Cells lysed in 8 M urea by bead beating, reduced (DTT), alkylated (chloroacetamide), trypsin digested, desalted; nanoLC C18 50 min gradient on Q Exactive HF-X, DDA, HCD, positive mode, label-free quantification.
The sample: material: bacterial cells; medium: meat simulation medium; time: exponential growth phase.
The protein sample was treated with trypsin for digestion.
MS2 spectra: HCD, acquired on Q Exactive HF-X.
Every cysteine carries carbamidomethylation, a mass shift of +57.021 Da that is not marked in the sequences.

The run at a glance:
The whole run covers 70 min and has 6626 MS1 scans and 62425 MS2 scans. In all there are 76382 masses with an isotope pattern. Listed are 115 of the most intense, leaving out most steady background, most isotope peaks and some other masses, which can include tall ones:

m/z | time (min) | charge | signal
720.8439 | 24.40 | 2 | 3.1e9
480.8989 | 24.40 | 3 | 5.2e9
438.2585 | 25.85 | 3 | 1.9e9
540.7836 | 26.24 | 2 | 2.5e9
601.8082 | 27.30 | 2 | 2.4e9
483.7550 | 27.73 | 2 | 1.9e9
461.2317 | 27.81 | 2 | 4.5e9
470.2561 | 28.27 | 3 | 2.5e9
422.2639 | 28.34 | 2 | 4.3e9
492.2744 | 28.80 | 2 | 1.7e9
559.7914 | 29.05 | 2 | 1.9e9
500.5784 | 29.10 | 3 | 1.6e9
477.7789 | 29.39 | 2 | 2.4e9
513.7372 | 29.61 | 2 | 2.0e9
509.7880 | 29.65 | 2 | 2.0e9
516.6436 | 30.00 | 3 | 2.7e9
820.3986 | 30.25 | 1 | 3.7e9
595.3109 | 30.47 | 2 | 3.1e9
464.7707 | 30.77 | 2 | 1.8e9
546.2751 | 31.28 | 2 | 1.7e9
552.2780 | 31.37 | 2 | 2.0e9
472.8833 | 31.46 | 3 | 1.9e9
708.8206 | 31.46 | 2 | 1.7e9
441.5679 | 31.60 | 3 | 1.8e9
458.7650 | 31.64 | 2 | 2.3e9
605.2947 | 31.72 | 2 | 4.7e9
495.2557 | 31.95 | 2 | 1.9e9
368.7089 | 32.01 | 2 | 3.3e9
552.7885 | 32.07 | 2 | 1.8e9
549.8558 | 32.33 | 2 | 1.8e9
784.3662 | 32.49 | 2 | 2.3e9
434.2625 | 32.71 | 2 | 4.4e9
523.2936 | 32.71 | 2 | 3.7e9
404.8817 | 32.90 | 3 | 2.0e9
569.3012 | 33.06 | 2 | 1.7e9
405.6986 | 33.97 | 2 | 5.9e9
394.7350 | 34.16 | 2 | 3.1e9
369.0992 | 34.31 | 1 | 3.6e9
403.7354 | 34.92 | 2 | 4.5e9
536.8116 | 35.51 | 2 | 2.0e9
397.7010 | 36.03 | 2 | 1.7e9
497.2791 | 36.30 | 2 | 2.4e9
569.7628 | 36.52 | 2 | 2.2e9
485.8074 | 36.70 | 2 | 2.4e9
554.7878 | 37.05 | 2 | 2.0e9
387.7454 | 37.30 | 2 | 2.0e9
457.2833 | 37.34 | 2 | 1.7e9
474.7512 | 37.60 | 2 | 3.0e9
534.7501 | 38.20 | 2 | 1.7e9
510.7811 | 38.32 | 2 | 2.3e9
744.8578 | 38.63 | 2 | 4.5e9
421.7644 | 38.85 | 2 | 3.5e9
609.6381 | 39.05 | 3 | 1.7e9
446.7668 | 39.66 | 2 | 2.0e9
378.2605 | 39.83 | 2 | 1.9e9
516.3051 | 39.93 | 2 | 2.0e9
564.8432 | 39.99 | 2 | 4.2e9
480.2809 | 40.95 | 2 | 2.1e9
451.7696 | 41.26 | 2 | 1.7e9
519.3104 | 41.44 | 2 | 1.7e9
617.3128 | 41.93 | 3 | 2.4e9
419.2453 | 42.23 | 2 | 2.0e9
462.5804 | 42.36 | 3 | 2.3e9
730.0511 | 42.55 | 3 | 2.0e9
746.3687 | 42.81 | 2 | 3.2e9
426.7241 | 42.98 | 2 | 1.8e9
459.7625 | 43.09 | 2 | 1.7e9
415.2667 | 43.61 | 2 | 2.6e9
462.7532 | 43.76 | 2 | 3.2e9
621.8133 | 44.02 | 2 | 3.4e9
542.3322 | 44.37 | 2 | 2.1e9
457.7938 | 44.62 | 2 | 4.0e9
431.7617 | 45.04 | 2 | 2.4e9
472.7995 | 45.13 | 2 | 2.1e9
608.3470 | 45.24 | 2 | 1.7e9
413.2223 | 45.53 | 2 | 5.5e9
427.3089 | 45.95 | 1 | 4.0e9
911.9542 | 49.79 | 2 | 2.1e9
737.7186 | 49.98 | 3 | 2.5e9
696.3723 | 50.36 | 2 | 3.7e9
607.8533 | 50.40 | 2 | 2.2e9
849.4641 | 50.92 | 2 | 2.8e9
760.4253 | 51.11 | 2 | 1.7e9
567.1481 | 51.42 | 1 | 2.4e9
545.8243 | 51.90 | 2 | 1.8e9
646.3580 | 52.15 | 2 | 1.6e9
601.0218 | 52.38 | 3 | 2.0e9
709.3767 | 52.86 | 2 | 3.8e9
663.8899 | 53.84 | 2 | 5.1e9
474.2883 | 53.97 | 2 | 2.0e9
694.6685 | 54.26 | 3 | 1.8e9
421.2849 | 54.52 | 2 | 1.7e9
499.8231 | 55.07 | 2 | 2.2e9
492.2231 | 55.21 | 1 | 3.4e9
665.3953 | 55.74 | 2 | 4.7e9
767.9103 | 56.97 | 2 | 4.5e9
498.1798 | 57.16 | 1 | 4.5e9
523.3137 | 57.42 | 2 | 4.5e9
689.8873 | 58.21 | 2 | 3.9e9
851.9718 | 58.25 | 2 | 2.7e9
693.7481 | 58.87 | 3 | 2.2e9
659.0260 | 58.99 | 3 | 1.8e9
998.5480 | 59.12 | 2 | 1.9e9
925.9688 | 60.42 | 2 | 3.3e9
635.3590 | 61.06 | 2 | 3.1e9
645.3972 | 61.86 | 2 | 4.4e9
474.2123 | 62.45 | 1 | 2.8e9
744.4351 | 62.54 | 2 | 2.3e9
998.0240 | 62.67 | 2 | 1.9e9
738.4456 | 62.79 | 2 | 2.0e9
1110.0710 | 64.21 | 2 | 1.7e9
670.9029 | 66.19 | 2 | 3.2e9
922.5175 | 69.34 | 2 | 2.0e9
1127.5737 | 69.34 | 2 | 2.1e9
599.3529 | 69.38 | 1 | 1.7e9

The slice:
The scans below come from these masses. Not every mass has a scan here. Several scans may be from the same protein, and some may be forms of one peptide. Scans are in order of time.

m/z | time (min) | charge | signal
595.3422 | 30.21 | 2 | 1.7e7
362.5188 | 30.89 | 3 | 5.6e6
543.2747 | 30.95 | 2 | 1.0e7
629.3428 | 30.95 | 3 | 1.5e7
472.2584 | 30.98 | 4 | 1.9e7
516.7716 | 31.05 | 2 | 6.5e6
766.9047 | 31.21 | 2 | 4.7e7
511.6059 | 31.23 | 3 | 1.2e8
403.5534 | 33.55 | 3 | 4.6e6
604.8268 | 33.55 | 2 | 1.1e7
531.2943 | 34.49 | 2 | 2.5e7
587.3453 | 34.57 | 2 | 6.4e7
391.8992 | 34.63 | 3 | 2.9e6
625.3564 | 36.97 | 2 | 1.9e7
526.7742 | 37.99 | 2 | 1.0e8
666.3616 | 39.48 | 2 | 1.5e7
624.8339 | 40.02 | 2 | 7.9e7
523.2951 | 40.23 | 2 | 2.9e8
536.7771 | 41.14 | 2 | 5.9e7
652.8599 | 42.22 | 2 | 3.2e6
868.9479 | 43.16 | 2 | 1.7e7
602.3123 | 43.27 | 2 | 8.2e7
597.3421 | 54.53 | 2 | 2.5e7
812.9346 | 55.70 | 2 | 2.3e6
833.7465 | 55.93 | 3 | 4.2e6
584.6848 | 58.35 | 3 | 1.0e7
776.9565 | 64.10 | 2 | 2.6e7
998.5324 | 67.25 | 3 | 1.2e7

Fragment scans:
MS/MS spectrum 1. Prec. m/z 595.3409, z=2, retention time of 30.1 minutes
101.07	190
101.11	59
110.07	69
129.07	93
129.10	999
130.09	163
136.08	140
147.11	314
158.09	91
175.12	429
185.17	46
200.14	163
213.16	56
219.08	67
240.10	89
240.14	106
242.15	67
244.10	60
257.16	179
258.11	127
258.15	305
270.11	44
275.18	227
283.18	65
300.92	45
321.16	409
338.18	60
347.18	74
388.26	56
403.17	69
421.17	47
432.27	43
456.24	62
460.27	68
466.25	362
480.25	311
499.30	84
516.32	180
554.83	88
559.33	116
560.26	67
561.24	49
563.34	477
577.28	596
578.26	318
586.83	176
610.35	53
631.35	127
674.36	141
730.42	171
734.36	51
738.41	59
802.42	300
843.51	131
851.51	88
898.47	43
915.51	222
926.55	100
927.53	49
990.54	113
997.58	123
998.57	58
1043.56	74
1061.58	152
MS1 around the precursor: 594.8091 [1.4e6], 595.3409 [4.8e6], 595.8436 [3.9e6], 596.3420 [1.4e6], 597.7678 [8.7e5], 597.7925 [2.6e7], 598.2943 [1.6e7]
Assigned peaks:
101.07: Q immonium
101.11: a1
129.10: y1-H2O
130.09: y1-NH3
147.11: y1
200.14: b2
257.16: y2-H2O
258.15: y2-NH3
275.18: y2
283.18: b3-CH4SO
347.18: b3
388.26: y3
432.27: a4
460.27: b4
499.30: y4-NH3
516.32: y4
559.33: b5
563.34: prec-CH4SO²⁺
586.83: prec-NH3²⁺
631.35: y5
674.36: b6
730.42: y6
802.42: b7
843.51: y7
851.51: b8-CH4SO
898.47: b8-NH3
915.51: b8
926.55: y8-CH4SO
990.54: y8
997.58: y9-CH4SO
1043.56: b9
1061.58: y9
Call: KAM[Oxidation]IVDQIQK (confidence 99%)

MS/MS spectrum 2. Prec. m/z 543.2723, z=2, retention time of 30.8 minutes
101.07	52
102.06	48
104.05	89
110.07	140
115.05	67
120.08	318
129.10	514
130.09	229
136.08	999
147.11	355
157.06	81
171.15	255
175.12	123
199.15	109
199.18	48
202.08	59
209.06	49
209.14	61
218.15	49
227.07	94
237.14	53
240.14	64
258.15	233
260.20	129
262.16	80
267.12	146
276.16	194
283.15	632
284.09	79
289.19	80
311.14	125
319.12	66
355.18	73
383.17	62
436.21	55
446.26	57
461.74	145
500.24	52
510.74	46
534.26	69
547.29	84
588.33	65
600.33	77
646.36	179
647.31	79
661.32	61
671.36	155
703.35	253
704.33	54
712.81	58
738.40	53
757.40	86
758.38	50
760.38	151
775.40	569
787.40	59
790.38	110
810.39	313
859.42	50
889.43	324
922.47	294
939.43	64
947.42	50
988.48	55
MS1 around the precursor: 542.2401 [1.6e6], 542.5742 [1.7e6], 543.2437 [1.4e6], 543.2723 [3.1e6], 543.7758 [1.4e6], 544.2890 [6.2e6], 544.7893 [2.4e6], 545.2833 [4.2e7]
Assigned peaks:
102.06: E immonium
120.08: F immonium
129.10: y1-H2O
130.09: y1-NH3
136.08: Y immonium
147.11: y1
258.15: y2-H2O
276.16: y2
283.15: a2
311.14: b2
461.74: y7²⁺
547.29: y4
646.36: y5
758.38: y6-NH3
775.40: y6
810.39: b6
922.47: y7
939.43: b7
Call: YFEVRDEK (confidence 99%)

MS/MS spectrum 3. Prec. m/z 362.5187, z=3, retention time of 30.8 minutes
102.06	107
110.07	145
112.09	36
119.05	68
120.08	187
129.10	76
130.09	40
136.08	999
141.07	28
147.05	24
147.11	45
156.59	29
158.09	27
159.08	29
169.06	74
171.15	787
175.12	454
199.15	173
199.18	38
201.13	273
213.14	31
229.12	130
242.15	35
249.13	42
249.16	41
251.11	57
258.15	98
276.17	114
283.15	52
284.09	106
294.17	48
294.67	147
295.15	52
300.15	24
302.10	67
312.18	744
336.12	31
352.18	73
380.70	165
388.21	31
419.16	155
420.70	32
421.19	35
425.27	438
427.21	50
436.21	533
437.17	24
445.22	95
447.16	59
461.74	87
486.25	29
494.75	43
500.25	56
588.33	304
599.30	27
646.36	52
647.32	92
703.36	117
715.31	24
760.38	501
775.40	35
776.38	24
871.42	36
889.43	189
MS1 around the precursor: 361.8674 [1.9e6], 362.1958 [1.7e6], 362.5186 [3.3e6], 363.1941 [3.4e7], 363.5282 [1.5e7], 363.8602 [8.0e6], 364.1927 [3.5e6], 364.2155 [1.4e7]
Same neutral mass as scan 2, at another charge and at about the same time. Recurring here: that scan's y1, y5, y6 and y7²⁺.
Assigned peaks:
102.06: E immonium
112.09: R-NH3 immonium
120.08: F immonium
129.10: y1-H2O
130.09: y1-NH3
136.08: Y immonium
147.11: y1
258.15: y2-H2O
283.15: a2
388.21: y6²⁺
461.74: y7²⁺
646.36: y5
775.40: y6
Call: YFEVRDEK (confidence 95%)
Probable second peptide in the scan: VVEGDYIHR/3 at m/z 363.20, with y1 175.12, b2 199.15, y2 312.18, y3 425.27, y4 588.33, y5 703.36, y6 760.38, y7 889.43

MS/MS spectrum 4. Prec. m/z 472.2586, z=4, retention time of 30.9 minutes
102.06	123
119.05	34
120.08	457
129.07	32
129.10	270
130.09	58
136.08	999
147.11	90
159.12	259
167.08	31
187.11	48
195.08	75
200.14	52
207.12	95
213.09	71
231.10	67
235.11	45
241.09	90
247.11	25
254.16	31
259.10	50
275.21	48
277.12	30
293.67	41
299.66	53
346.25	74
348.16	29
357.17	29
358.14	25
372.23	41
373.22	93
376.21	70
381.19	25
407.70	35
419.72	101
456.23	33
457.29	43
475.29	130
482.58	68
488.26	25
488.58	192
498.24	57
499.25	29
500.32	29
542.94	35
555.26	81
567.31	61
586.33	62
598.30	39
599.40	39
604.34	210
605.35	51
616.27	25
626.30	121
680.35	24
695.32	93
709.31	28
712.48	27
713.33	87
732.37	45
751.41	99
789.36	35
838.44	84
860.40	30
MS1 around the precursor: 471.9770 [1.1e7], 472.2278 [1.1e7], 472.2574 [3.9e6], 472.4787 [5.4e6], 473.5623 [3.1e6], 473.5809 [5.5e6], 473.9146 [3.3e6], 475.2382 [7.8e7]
Assigned peaks:
102.06: E immonium
129.10: y1-H2O
130.09: y1-NH3
147.11: y1
159.12: a2
187.11: b2
200.14: y2-H2O
372.23: y4
500.32: y5
567.31: y16³⁺
599.40: y6
712.48: y7
Call: SVADKQEDTAEIVKGPAK (confidence 90%)
Probable second peptide in the scan: EEYPREDGASFEEAKK/4 at m/z 471.98, with b2 259.10, y2 275.21, y3 346.25, y4 475.29, y5 604.34, y6 751.41, y7 838.44

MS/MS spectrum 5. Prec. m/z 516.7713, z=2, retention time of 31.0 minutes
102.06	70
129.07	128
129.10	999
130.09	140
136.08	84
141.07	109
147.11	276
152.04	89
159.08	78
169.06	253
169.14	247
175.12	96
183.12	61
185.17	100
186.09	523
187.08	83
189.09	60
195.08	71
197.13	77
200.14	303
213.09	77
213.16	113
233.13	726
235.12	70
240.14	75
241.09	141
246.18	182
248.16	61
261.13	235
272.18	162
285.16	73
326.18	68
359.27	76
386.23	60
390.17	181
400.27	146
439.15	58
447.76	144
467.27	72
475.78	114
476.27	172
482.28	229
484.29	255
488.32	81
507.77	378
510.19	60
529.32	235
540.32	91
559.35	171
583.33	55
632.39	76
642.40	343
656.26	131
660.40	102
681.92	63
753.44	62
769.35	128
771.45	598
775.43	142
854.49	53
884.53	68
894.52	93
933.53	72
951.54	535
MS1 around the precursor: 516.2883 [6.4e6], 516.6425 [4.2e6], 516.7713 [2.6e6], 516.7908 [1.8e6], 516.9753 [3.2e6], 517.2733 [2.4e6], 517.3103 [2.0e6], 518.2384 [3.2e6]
Assigned peaks:
102.06: E immonium
129.10: y1-H2O
130.09: y1-NH3
147.11: y1
241.09: b2-NH3
246.18: y2
359.27: y3
488.32: y4
507.77: prec-H2O²⁺
559.35: y5
656.26: b6-H2O
660.40: y6
769.35: b7-H2O
775.43: y7
Call: QEDTAEIVK (confidence 99%)
Probable second peptide in the scan: M[Oxidation]IEIEKPR/2 at m/z 516.29, with y1 175.12, b2 261.13, y2 272.18, b3 390.17, y3 400.27, y4 529.32, y5 642.40, y6 771.45, y7 884.53

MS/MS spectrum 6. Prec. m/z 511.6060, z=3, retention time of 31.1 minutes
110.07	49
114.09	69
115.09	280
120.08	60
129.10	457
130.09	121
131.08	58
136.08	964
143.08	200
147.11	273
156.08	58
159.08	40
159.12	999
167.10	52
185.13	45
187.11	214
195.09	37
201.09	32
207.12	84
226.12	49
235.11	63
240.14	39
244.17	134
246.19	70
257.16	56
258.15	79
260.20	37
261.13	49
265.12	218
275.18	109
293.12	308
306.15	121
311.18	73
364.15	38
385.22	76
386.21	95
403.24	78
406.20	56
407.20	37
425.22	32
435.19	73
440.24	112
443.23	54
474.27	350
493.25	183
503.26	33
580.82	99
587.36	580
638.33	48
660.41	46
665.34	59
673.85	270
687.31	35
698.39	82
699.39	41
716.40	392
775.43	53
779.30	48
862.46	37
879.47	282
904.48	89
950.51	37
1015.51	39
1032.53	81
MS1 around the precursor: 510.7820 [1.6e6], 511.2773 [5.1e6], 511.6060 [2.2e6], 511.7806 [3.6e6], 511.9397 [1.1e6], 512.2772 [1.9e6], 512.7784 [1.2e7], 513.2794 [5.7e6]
Relative to scan 4, the neutral mass is about 353.21 Da lighter. Recurring here: scan 4's b2 and y1. Moved by the same mass: that scan's y6 to 246.19 (y2 here).
Assigned peaks:
129.10: y1-H2O
130.09: y1-NH3
147.11: y1
159.12: a2
187.11: b2
240.14: b3-H2O
246.19: y2
258.15: b3
386.21: internal KQE
443.23: internal ADKQ
580.82: y10²⁺
638.33: y11²⁺
665.34: y12-NH3²⁺
673.85: y12²⁺
775.43: y7
904.48: y8
1015.51: y9-NH3
1032.53: y9
Call: SVADKQEDTAEIVK (confidence 99%)
Probable second peptide in the scan: AAYELAQQK/2 at m/z 511.28, with b2 143.08, y2 275.18, b3 306.15, y3 403.24, b4 435.19, y4 474.27, y5 587.36, y6 716.40, y7 879.47, y8 950.51

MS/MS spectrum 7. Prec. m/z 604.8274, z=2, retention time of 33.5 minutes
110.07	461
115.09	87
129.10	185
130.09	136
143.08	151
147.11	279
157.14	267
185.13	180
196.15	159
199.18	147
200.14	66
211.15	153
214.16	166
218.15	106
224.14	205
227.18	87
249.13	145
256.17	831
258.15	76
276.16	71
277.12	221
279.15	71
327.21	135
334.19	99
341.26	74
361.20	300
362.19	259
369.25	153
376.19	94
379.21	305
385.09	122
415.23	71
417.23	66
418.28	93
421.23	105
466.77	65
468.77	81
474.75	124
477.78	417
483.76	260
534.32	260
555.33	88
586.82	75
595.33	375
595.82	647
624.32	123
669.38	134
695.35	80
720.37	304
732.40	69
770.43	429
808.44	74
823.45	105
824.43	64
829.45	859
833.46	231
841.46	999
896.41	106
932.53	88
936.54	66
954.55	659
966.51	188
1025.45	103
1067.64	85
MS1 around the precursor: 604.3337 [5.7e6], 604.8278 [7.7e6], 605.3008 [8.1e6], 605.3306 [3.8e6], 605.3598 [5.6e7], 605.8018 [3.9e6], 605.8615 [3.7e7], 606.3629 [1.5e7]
Assigned peaks:
249.13: a2
277.12: b2
376.19: b3
417.23: y7²⁺
466.77: y8²⁺
595.82: prec-H2O²⁺
720.37: y6
833.46: y7
932.53: y8
Call: EFVISDSQKR (confidence 90%)
Probable second peptide in the scan: AAILATNHSLAK/2 at m/z 605.36, with b2 143.08, y1 147.11, y2 218.15, b3 256.17, b4 369.25, y5 555.33, y6 669.38, y7 770.43, y8 841.46, y9 954.55, y10 1067.64

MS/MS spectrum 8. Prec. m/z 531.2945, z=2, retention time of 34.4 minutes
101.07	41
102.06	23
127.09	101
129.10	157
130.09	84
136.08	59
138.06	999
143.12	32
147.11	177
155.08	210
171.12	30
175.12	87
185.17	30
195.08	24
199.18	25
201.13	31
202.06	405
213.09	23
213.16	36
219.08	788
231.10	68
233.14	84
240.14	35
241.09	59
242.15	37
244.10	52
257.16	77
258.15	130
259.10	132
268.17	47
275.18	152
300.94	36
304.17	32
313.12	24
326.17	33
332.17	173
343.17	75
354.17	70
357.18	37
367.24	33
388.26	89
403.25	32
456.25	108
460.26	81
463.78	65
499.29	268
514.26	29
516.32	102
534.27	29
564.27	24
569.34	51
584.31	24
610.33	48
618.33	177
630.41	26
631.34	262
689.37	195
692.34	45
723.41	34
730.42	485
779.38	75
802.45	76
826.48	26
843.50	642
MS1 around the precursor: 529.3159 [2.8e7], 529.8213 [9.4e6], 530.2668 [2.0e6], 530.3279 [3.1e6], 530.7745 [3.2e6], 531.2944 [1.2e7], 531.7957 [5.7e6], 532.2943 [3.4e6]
Against scan 1, this peptide measures about 128.09 Da lighter. The peaks in common include scan 1's y1, y2, y3, y4, y5, y6 and y7. Shifted by that mass: that scan's b3 to 219.08 (b2 here), b4 to 332.17 (b3 here).
Assigned peaks:
101.07: Q immonium
129.10: y1-H2O
130.09: y1-NH3
147.11: y1
155.08: b2-CH4SO
185.17: internal IV-CO
213.16: internal IV
219.08: b2
242.15: internal QI
244.10: internal DQ
257.16: y2-H2O
258.15: y2-NH3
268.17: b3-CH4SO
275.18: y2
304.17: a3
332.17: b3
343.17: internal VDQ
357.18: internal DQI
367.24: b4-CH4SO
388.26: y3
456.25: internal IVDQ
499.29: y4-NH3
516.32: y4
610.33: b6-CH4SO
631.34: y5
723.41: b7-CH4SO
730.42: y6
826.48: y7-NH3
843.50: y7
Call: AM[Oxidation]IVDQIQK (confidence 99%)

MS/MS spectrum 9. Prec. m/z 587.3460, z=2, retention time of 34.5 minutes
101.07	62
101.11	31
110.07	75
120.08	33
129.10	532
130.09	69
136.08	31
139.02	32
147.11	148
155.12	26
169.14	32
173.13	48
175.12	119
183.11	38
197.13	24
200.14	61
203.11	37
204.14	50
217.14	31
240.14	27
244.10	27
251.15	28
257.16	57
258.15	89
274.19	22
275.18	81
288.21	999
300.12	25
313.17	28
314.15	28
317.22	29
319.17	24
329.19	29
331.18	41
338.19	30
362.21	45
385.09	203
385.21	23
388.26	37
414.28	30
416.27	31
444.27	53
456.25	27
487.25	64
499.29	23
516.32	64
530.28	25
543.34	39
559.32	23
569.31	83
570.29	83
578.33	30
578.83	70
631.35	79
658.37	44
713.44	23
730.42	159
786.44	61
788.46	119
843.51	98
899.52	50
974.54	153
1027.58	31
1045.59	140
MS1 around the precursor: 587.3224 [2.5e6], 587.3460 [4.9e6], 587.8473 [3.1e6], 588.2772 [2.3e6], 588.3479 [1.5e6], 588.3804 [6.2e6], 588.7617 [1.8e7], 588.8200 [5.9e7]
Against scan 1, this peptide measures about 15.99 Da lighter. The peaks in common include scan 1's b2, y1, y2, y3, y4, y5, y6 and y7. Shifted by that mass: scan 1's b3 to 331.18, b4 to 444.27, b5 to 543.34, b6 to 658.37, b8 to 899.52.
Assigned peaks:
101.07: Q immonium
101.11: a1
129.10: y1-H2O
130.09: y1-NH3
147.11: y1
183.11: b2-NH3
200.14: b2
257.16: y2-H2O
258.15: y2-NH3
275.18: y2
313.17: b3-H2O
314.15: b3-NH3
331.18: b3
388.26: y3
416.27: a4
444.27: b4
456.25: internal IVDQ
499.29: y4-NH3
516.32: y4
543.34: b5
578.83: prec-NH3²⁺
631.35: y5
658.37: b6
730.42: y6
843.51: y7
899.52: b8
974.54: y8
1027.58: b9
1045.59: y9
Call: KAMIVDQIQK (confidence 99%)

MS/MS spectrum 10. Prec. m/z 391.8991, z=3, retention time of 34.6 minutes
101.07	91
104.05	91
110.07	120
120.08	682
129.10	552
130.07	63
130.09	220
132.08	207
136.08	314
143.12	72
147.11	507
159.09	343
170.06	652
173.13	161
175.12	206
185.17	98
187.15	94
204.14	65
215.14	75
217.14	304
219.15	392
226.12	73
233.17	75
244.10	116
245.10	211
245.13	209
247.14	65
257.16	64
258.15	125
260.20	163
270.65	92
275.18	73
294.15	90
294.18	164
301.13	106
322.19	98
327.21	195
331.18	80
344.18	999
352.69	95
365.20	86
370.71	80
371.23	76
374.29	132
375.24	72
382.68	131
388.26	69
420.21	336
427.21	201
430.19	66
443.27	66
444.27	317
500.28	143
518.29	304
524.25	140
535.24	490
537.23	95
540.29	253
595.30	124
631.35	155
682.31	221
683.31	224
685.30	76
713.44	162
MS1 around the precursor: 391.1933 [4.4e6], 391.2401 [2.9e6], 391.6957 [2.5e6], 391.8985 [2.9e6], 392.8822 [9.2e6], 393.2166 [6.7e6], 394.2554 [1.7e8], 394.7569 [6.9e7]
Same neutral mass as scan 9, at another charge and at about the same time. Recurring here: that scan's b3, b4, y1, y2, y3 and y5.
Assigned peaks:
101.07: Q immonium
104.05: M immonium
129.10: y1-H2O
130.09: y1-NH3
147.11: y1
257.16: y2-H2O
258.15: y2-NH3
275.18: y2
331.18: b3
371.23: y3-NH3
388.26: y3
444.27: b4
631.35: y5
Call: KAMIVDQIQK (confidence 90%)

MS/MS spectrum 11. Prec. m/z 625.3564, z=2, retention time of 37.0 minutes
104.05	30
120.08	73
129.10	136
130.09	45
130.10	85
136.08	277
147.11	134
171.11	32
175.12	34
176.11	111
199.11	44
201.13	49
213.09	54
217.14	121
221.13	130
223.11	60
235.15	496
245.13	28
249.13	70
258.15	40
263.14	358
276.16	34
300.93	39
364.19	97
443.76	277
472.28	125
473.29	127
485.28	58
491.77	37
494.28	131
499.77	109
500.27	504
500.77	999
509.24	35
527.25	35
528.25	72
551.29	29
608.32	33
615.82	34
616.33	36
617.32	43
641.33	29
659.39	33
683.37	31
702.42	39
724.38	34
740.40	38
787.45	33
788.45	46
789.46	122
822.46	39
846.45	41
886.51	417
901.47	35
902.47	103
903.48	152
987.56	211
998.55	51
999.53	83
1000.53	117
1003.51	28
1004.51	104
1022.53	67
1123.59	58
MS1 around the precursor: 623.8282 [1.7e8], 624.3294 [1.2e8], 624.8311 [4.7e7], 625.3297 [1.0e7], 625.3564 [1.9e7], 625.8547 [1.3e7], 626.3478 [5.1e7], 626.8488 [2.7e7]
Assigned peaks:
129.10: y1-H2O
130.09: y1-NH3
136.08: Y immonium
147.11: y1
235.15: a2
245.13: b2-H2O
263.14: b2
364.19: b3
443.76: y8²⁺
485.28: y9-H2O²⁺
494.28: y9²⁺
641.33: internal PSSQQL
702.42: y6
789.46: y7
886.51: y8
987.56: y9
1004.51: b9
Call: YVTPSSQQLVK (confidence 90%)

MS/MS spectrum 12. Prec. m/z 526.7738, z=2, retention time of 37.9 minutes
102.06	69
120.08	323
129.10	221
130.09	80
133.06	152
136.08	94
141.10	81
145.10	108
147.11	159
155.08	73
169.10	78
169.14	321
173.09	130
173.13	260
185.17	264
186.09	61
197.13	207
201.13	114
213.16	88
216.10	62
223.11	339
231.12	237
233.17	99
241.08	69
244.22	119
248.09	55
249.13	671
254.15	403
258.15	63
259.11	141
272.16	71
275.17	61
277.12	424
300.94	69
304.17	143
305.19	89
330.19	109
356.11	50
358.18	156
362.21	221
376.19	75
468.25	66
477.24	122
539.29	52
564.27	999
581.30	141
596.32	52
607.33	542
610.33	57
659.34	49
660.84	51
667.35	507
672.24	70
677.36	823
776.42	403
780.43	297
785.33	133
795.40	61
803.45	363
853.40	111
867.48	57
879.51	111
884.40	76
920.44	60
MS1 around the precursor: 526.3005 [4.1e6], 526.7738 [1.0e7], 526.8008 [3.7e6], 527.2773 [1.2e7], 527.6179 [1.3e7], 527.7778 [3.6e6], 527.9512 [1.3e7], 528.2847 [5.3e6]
Compared with scan 7, this peptide measures about 156.11 Da lighter. Shared peaks include scan 7's b2 and b3. Moved by the same mass: that scan's y6 to 564.27 (y5 here), y7 to 677.36 (y6 here), y8 to 776.42 (y7 here).
Assigned peaks:
102.06: a1
120.08: F immonium
129.10: y1-H2O
130.09: y1-NH3
147.11: y1
173.13: internal IS-CO
185.17: internal VI-CO
201.13: internal IS
213.16: internal VI
216.10: internal SQ
249.13: a2
258.15: y2-NH3
259.11: b2-H2O
275.17: y2
277.12: b2
358.18: b3-H2O
362.21: y3
376.19: b3
477.24: y4
564.27: y5
659.34: y6-H2O
677.36: y6
776.42: y7
Call: EFVISDSQK (confidence 99%)

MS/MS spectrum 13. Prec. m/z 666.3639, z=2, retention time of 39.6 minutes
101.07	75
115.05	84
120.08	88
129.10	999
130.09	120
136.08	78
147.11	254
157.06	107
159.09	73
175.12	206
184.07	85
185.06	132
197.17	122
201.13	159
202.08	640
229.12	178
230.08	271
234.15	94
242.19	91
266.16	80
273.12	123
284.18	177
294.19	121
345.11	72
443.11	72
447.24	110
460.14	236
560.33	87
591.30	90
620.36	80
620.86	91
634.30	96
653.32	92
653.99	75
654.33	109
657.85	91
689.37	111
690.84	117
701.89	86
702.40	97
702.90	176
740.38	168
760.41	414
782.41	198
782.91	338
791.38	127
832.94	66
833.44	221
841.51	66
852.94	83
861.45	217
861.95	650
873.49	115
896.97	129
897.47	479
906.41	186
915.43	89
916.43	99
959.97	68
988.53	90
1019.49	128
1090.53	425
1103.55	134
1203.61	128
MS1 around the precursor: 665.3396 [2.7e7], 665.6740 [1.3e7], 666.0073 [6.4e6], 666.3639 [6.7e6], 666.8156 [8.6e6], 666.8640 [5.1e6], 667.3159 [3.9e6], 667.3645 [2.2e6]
Assigned peaks:
129.10: y1-H2O
130.09: y1-NH3
147.11: y1
159.09: W immonium
234.15: y2
242.19: b2
591.30: y5
657.85: prec-NH3²⁺
791.38: y7
906.41: y8
1019.49: y9
1090.53: y10
1203.61: y11
Call: KIALDAEGNWSK (confidence 99%)
Probable second peptide in the scan: NDDDIAELYHK/2 at m/z 666.82, with b2 230.08, y2 284.18, b3 345.11, y3 447.24, b4 460.14, y4 560.33, y5 689.37, y6 760.41, y7 873.49, y8 988.53, y9 1103.55

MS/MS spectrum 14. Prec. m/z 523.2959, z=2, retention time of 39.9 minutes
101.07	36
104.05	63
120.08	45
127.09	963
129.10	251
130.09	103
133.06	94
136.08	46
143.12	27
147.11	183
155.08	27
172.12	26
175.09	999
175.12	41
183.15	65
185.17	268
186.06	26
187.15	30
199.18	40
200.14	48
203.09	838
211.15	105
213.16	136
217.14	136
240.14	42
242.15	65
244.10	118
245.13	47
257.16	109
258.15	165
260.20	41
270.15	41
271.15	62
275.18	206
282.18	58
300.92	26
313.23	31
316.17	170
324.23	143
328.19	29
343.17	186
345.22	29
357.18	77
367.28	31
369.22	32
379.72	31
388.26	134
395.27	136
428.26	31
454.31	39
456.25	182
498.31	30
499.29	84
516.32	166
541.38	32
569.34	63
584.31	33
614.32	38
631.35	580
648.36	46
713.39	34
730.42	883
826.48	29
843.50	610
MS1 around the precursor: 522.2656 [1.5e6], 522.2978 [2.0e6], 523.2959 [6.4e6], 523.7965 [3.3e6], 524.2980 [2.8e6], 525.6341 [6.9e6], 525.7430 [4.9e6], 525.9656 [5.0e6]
Against scan 8, this peptide measures about 16.00 Da lighter. Recurring here: scan 8's y1, y2, y3, y4, y5, y6 and y7. Moved by the same mass: scan 8's b2 to 203.09, b3 to 316.17.
Assigned peaks:
101.07: Q immonium
104.05: M immonium
129.10: y1-H2O
130.09: y1-NH3
147.11: y1
175.09: a2
185.17: internal IV-CO
203.09: b2
213.16: internal IV
217.14: internal MI-CO
242.15: internal QI
244.10: internal DQ
245.13: internal MI
257.16: y2-H2O
258.15: y2-NH3
275.18: y2
316.17: b3
328.19: internal IVD
343.17: internal VDQ
357.18: internal DQI
388.26: y3
456.25: internal IVDQ
498.31: y4-H2O
499.29: y4-NH3
516.32: y4
614.32: y5-NH3
631.35: y5
713.39: y6-NH3
730.42: y6
826.48: y7-NH3
843.50: y7
Call: AMIVDQIQK (confidence 99%)

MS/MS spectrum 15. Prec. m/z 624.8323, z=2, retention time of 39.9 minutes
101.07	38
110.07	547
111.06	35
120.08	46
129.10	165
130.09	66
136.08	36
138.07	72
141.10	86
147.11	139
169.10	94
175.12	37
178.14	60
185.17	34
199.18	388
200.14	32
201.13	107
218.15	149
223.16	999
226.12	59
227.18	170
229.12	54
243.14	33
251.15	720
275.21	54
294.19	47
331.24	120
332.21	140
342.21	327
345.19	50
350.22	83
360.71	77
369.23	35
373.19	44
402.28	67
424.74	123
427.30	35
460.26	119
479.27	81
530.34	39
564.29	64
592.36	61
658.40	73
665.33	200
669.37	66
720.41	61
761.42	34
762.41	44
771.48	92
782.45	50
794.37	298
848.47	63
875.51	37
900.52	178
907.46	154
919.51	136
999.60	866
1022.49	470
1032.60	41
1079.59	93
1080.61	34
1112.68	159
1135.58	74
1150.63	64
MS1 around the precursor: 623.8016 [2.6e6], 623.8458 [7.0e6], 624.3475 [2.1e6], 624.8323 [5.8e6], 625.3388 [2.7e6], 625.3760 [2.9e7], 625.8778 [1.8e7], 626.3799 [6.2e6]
Assigned peaks:
175.12: y1
199.18: a2
227.18: b2
342.21: b3
345.19: y3-H2O
564.29: y5
665.33: y6
794.37: y7
907.46: y8
1022.49: y9
1135.58: y10
Call: ILDIETSNTSR (confidence 70%); LLDIETSNTSR (confidence 30%)
I/L variants: identical fragment masses.
Probable second peptide in the scan: HIVEIQQALAK/2 at m/z 625.38, with y1 147.11, y2 218.15, b2 251.15, y3 331.24, b3 350.22, y4 402.28, b4 479.27, y5 530.34, b5 592.36, y6 658.40, b6 720.41, y7 771.48, y8 900.52, b8 919.51, y9 999.60, b9 1032.60, y10 1112.68

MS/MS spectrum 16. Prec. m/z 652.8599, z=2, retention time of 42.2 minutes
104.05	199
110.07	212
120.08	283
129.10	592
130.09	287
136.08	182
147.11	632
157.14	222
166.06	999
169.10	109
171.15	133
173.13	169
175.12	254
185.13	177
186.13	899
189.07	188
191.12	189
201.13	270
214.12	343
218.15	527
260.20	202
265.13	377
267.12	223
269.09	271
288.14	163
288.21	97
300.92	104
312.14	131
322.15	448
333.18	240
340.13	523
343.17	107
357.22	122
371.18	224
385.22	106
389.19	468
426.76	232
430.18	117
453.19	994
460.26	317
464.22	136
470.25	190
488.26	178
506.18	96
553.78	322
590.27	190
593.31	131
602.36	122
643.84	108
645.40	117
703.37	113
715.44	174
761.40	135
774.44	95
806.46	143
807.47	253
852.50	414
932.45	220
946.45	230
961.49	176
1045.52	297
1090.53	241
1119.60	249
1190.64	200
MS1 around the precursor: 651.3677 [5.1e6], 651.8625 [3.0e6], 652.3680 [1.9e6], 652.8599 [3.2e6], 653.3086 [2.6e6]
Assigned peaks:
110.07: H immonium
129.10: y1-H2O
130.09: y1-NH3
147.11: y1
260.20: y2
269.09: b3
312.14: a4
340.13: b4
343.17: internal ENV
426.76: y7²⁺
590.27: b6
602.36: y5
715.44: y6
852.50: y7
946.45: b9
1045.52: b10
Call: NGN[Ammonia-loss]AIHIENVIK (confidence 35%); N[Ammonia-loss]GNAIHIENVIK (confidence 35%)
The peaks do not settle the modification site.

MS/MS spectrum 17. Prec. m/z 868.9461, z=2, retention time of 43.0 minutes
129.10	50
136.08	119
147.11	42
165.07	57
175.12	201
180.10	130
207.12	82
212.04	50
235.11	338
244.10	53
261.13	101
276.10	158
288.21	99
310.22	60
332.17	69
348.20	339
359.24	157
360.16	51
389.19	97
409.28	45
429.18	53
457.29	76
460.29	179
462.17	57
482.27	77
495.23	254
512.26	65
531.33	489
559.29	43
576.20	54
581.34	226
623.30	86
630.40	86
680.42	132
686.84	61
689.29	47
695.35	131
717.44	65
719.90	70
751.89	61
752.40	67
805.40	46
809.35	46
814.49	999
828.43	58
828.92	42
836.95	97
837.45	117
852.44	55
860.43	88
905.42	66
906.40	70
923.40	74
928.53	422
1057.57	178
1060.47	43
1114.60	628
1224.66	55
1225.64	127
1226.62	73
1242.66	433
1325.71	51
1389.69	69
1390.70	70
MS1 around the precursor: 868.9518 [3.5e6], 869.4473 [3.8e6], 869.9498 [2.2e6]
Assigned peaks: no ion series assigned
Call: no confident match

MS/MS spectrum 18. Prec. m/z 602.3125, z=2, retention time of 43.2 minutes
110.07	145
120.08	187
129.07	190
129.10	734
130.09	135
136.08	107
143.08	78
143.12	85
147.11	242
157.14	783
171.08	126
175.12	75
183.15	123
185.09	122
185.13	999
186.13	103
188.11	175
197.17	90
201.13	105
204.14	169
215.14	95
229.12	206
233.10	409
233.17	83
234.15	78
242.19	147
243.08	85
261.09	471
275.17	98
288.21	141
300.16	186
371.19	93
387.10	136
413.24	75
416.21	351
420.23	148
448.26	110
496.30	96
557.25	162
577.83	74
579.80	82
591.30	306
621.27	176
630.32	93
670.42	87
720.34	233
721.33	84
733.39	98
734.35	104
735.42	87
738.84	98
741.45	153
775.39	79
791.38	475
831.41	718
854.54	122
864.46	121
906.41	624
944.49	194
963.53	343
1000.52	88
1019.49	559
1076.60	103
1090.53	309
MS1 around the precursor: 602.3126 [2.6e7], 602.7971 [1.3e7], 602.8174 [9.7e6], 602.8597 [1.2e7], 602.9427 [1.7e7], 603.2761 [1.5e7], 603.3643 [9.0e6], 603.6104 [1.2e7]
Against scan 13, this peptide measures about 128.10 Da lighter. Shared peaks include that scan's y1, y2, y5, y7, y8, y9 and y10.
Assigned peaks:
129.10: y1-H2O
130.09: y1-NH3
147.11: y1
157.14: a2
185.13: b2
234.15: y2
300.16: internal ALD
413.24: b4
420.23: y3
591.30: y5
720.34: y6
791.38: y7
906.41: y8
1019.49: y9
1090.53: y10
Call: IALDAEGNWSK (confidence 99%)

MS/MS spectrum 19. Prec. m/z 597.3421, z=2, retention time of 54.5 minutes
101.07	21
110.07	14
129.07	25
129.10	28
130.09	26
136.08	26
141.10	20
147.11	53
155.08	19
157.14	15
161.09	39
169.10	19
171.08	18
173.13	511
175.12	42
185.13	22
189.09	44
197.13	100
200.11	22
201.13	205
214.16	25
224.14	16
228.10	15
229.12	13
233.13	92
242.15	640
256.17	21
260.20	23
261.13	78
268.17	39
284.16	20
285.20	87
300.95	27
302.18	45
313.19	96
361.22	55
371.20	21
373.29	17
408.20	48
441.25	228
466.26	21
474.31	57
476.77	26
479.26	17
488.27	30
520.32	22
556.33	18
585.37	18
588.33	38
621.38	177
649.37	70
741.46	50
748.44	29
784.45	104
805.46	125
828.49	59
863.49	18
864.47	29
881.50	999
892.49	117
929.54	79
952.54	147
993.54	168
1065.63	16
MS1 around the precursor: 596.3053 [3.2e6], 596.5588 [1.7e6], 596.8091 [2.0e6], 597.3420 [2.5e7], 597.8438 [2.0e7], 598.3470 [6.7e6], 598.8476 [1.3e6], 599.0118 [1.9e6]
Assigned peaks:
101.07: a2
129.07: b2
136.08: Y immonium
141.10: internal AP-CO
157.14: internal AL-CO
169.10: internal AP
173.13: internal IS-CO
175.12: y1
185.13: internal AL
201.13: internal IS
214.16: a3
224.14: b3-H2O
233.13: internal PY-CO
242.15: b3
256.17: internal ALA
261.13: internal PY
285.20: a4
313.19: b4
361.22: y3
408.20: internal PYF
441.25: y7²⁺
474.31: y4
476.77: y8²⁺
621.38: y5
784.45: y6
863.49: y7-H2O
864.47: y7-NH3
881.50: y7
952.54: y8
1065.63: y9
Call: GALAPYFISVR (confidence 90%)

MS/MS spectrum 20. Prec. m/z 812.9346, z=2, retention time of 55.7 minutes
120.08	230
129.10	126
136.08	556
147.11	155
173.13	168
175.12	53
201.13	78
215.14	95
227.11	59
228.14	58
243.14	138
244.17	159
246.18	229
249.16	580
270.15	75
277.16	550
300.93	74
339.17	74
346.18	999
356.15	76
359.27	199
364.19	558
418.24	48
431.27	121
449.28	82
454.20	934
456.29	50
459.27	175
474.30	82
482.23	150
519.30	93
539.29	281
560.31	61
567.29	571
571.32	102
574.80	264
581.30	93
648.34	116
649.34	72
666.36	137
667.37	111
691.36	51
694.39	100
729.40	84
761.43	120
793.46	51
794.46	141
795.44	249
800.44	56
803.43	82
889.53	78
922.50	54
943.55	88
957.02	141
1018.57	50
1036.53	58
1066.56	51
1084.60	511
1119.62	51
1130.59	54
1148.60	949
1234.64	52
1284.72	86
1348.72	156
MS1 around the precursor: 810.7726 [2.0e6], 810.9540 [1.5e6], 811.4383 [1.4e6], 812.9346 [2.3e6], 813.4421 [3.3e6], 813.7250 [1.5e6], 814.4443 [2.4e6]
Assigned peaks:
129.10: y1-H2O
136.08: Y immonium
147.11: y1
173.13: internal LS-CO
201.13: internal LS
227.11: internal PE
249.16: a2
277.16: b2
346.18: b3-H2O
356.15: internal PEE
364.19: b3
418.24: y4-CH4SO
459.27: b4-H2O
482.23: y4
574.80: y10²⁺
581.30: y5
666.36: y12-NH3²⁺
667.37: internal PEEVLV
694.39: y6
793.46: y7
922.50: y8
1084.60: y10-CH4SO
1130.59: y10-H2O
1148.60: y10
1284.72: y12-CH4SO
1348.72: y12
Call: YLSIPEEVLVTSM[Oxidation]K (confidence 90%)

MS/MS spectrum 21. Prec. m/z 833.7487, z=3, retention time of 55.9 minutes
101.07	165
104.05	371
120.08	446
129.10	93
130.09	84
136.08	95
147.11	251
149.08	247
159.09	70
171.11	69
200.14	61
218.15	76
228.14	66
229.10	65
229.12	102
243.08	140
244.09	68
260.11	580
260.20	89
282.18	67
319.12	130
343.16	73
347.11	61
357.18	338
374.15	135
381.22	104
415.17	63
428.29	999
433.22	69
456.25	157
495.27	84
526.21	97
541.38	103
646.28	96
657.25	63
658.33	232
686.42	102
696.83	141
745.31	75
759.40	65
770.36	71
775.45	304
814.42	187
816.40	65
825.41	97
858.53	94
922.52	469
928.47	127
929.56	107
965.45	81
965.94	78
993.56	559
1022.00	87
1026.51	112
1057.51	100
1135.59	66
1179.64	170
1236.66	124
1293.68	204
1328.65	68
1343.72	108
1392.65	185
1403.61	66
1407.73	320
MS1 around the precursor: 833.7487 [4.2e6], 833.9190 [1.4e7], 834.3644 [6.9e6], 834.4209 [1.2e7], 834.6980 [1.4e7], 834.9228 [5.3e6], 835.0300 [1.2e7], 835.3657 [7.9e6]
Assigned peaks:
101.07: Q immonium
104.05: M immonium
120.08: F immonium
129.10: y1-H2O
130.09: y1-NH3
147.11: y1
159.09: W immonium
229.12: b2
343.16: internal DQV
357.18: b3
381.22: y3
456.25: b4
696.83: y12²⁺
770.36: y13²⁺
965.45: y17²⁺
1022.00: y18²⁺
1328.65: y12-CH4SO
1392.65: y12
Call: LDQVITGMTFPVSM[Oxidation]SWGNHSFK via the M+1 peak (confidence 80%); LDQVITGMTFPVSMSW[Oxidation]GNHSFK via the M+1 peak (confidence 10%)
The peaks do not settle the modification site.

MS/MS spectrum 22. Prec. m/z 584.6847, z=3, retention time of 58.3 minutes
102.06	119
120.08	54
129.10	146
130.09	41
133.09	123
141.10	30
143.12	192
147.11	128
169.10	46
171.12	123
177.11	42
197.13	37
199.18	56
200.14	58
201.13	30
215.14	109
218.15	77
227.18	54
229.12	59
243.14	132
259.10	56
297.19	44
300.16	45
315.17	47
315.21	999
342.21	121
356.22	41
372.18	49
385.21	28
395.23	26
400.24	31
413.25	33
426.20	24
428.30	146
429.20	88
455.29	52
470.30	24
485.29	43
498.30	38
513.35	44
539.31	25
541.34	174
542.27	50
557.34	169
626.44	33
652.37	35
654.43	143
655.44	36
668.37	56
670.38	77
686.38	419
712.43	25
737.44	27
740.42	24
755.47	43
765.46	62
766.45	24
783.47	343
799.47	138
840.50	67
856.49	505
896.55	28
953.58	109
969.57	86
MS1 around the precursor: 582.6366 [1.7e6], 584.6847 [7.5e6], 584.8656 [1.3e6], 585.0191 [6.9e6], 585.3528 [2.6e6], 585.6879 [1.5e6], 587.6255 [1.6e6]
Assigned peaks:
102.06: E immonium
129.10: y1-H2O
130.09: y1-NH3
141.10: internal PA-CO
143.12: internal IG-CO
147.11: y1
169.10: internal PA
171.12: internal IG
199.18: internal LL-CO
200.14: b2
201.13: y2-NH3
215.14: internal LE-CO
218.15: y2
227.18: internal LL
229.12: internal DL
243.14: internal LE
259.10: internal EE
297.19: y3-H2O
300.16: internal EIG
315.17: b3
315.21: y3
342.21: internal DLL
356.22: internal LLE
372.18: internal LEE
400.24: y7²⁺
413.25: internal LEIG
429.20: internal GLEE
455.29: internal DLLL
470.30: internal KDLL
485.29: y9²⁺
513.35: a5
541.34: b5
557.34: y5
626.44: a6
654.43: b6
668.37: y6-H2O
686.38: y6
755.47: a7
765.46: b7-H2O
766.45: b7-NH3
783.47: b7
799.47: y7
856.49: y8
896.55: b8
953.58: b9
969.57: y9
Call: AKDLLLEIGLEEIPAK (confidence 99%)

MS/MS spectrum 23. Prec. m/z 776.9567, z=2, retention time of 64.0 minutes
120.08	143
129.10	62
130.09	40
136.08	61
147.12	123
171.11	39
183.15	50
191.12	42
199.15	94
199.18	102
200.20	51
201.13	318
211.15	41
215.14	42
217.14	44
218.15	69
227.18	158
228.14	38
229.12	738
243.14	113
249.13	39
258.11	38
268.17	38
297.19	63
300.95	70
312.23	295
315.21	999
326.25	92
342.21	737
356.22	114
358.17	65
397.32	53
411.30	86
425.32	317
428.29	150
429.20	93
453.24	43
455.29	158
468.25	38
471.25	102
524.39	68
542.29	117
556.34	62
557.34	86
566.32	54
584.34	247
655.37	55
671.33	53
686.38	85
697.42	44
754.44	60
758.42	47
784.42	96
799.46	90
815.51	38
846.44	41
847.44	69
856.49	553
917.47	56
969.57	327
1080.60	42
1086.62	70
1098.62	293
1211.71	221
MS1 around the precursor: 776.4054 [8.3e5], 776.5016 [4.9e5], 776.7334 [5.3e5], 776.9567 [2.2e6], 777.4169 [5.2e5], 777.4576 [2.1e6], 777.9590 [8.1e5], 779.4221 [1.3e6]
Compared with scan 22, the neutral mass is about 199.13 Da lighter. Recurring here: that scan's y1, y2, y3, y5, y6, y7, y8 and y9. Moved by the same mass: scan 22's b5 to 342.21 (b3 here), b6 to 455.29 (b4 here), b7 to 584.34 (b5 here), b8 to 697.42 (b6 here), b9 to 754.44 (b7 here).
Assigned peaks:
129.10: y1-H2O
130.09: y1-NH3
147.12: y1
171.11: internal IG
183.15: internal IP-CO
199.18: internal LL-CO
201.13: a2
211.15: internal IP
215.14: internal LE-CO
218.15: y2
227.18: internal LL
229.12: b2
243.14: internal LE
315.21: y3
342.21: b3
356.22: internal LLE
428.29: y4
429.20: internal GLEE
455.29: b4
556.34: a5
557.34: y5
566.32: b5-H2O
584.34: b5
686.38: y6
697.42: b6
754.44: b7
799.46: y7
856.49: y8
969.57: y9
1098.62: y10
1211.71: y11
Call: DLLLEIGLEEIPAK (confidence 99%)

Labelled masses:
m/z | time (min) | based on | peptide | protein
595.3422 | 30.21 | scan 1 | KAM[Oxidation]IVDQIQK | glyS
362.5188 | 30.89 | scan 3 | YFEVRDEK | glyS
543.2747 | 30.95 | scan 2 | YFEVRDEK | glyS
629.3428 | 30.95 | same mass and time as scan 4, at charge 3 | SVADKQEDTAEIVKGPAK | glyS
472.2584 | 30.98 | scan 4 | SVADKQEDTAEIVKGPAK | glyS
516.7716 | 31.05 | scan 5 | QEDTAEIVK | glyS
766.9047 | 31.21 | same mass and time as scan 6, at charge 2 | SVADKQEDTAEIVK | glyS
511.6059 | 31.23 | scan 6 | SVADKQEDTAEIVK | glyS
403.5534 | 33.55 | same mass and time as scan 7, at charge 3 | EFVISDSQKR | glyS
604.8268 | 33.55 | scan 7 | EFVISDSQKR | glyS
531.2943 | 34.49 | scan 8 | AM[Oxidation]IVDQIQK | glyS
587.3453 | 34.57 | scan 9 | KAMIVDQIQK | glyS
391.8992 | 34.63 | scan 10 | KAMIVDQIQK | glyS
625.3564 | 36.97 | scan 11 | YVTPSSQQLVK | glyS
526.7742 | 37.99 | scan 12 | EFVISDSQK | glyS
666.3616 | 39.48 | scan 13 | KIALDAEGNWSK | glyS
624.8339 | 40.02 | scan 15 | ILDIETSNTSR (I or L uncertain) | glyS
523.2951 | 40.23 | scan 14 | AMIVDQIQK | glyS
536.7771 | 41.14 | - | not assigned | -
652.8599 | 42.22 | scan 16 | NGN[Ammonia-loss]AIHIENVIK (only a guess) | glyS, if the peptide is right
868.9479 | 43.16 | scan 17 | not assigned | -
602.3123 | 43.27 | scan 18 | IALDAEGNWSK | glyS
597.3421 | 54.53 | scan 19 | GALAPYFISVR | glyS
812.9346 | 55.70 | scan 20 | YLSIPEEVLVTSM[Oxidation]K | glyS
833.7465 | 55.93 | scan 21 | LDQVITGMTFPVSM[Oxidation]SWGNHSFK via the M+1 peak (site uncertain) | glyS
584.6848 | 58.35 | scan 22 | AKDLLLEIGLEEIPAK | glyS
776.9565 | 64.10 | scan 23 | DLLLEIGLEEIPAK | glyS
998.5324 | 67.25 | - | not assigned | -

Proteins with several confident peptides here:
- Scans 1, 2, 3, 4, 5, 6, 7, 8, 9, 10, 11, 12, 13, 14, 15, 18, 19, 20, 21, 22 and 23: 17 peptides of Glycine--tRNA ligase beta subunit (glyS, A0AAW9K0B3). These scans cover residues 2-28, 59-88, 133-154, 175-185, 209-228, 265-278 and 283-301 of its 694 residues. Scan 16 may belong here too.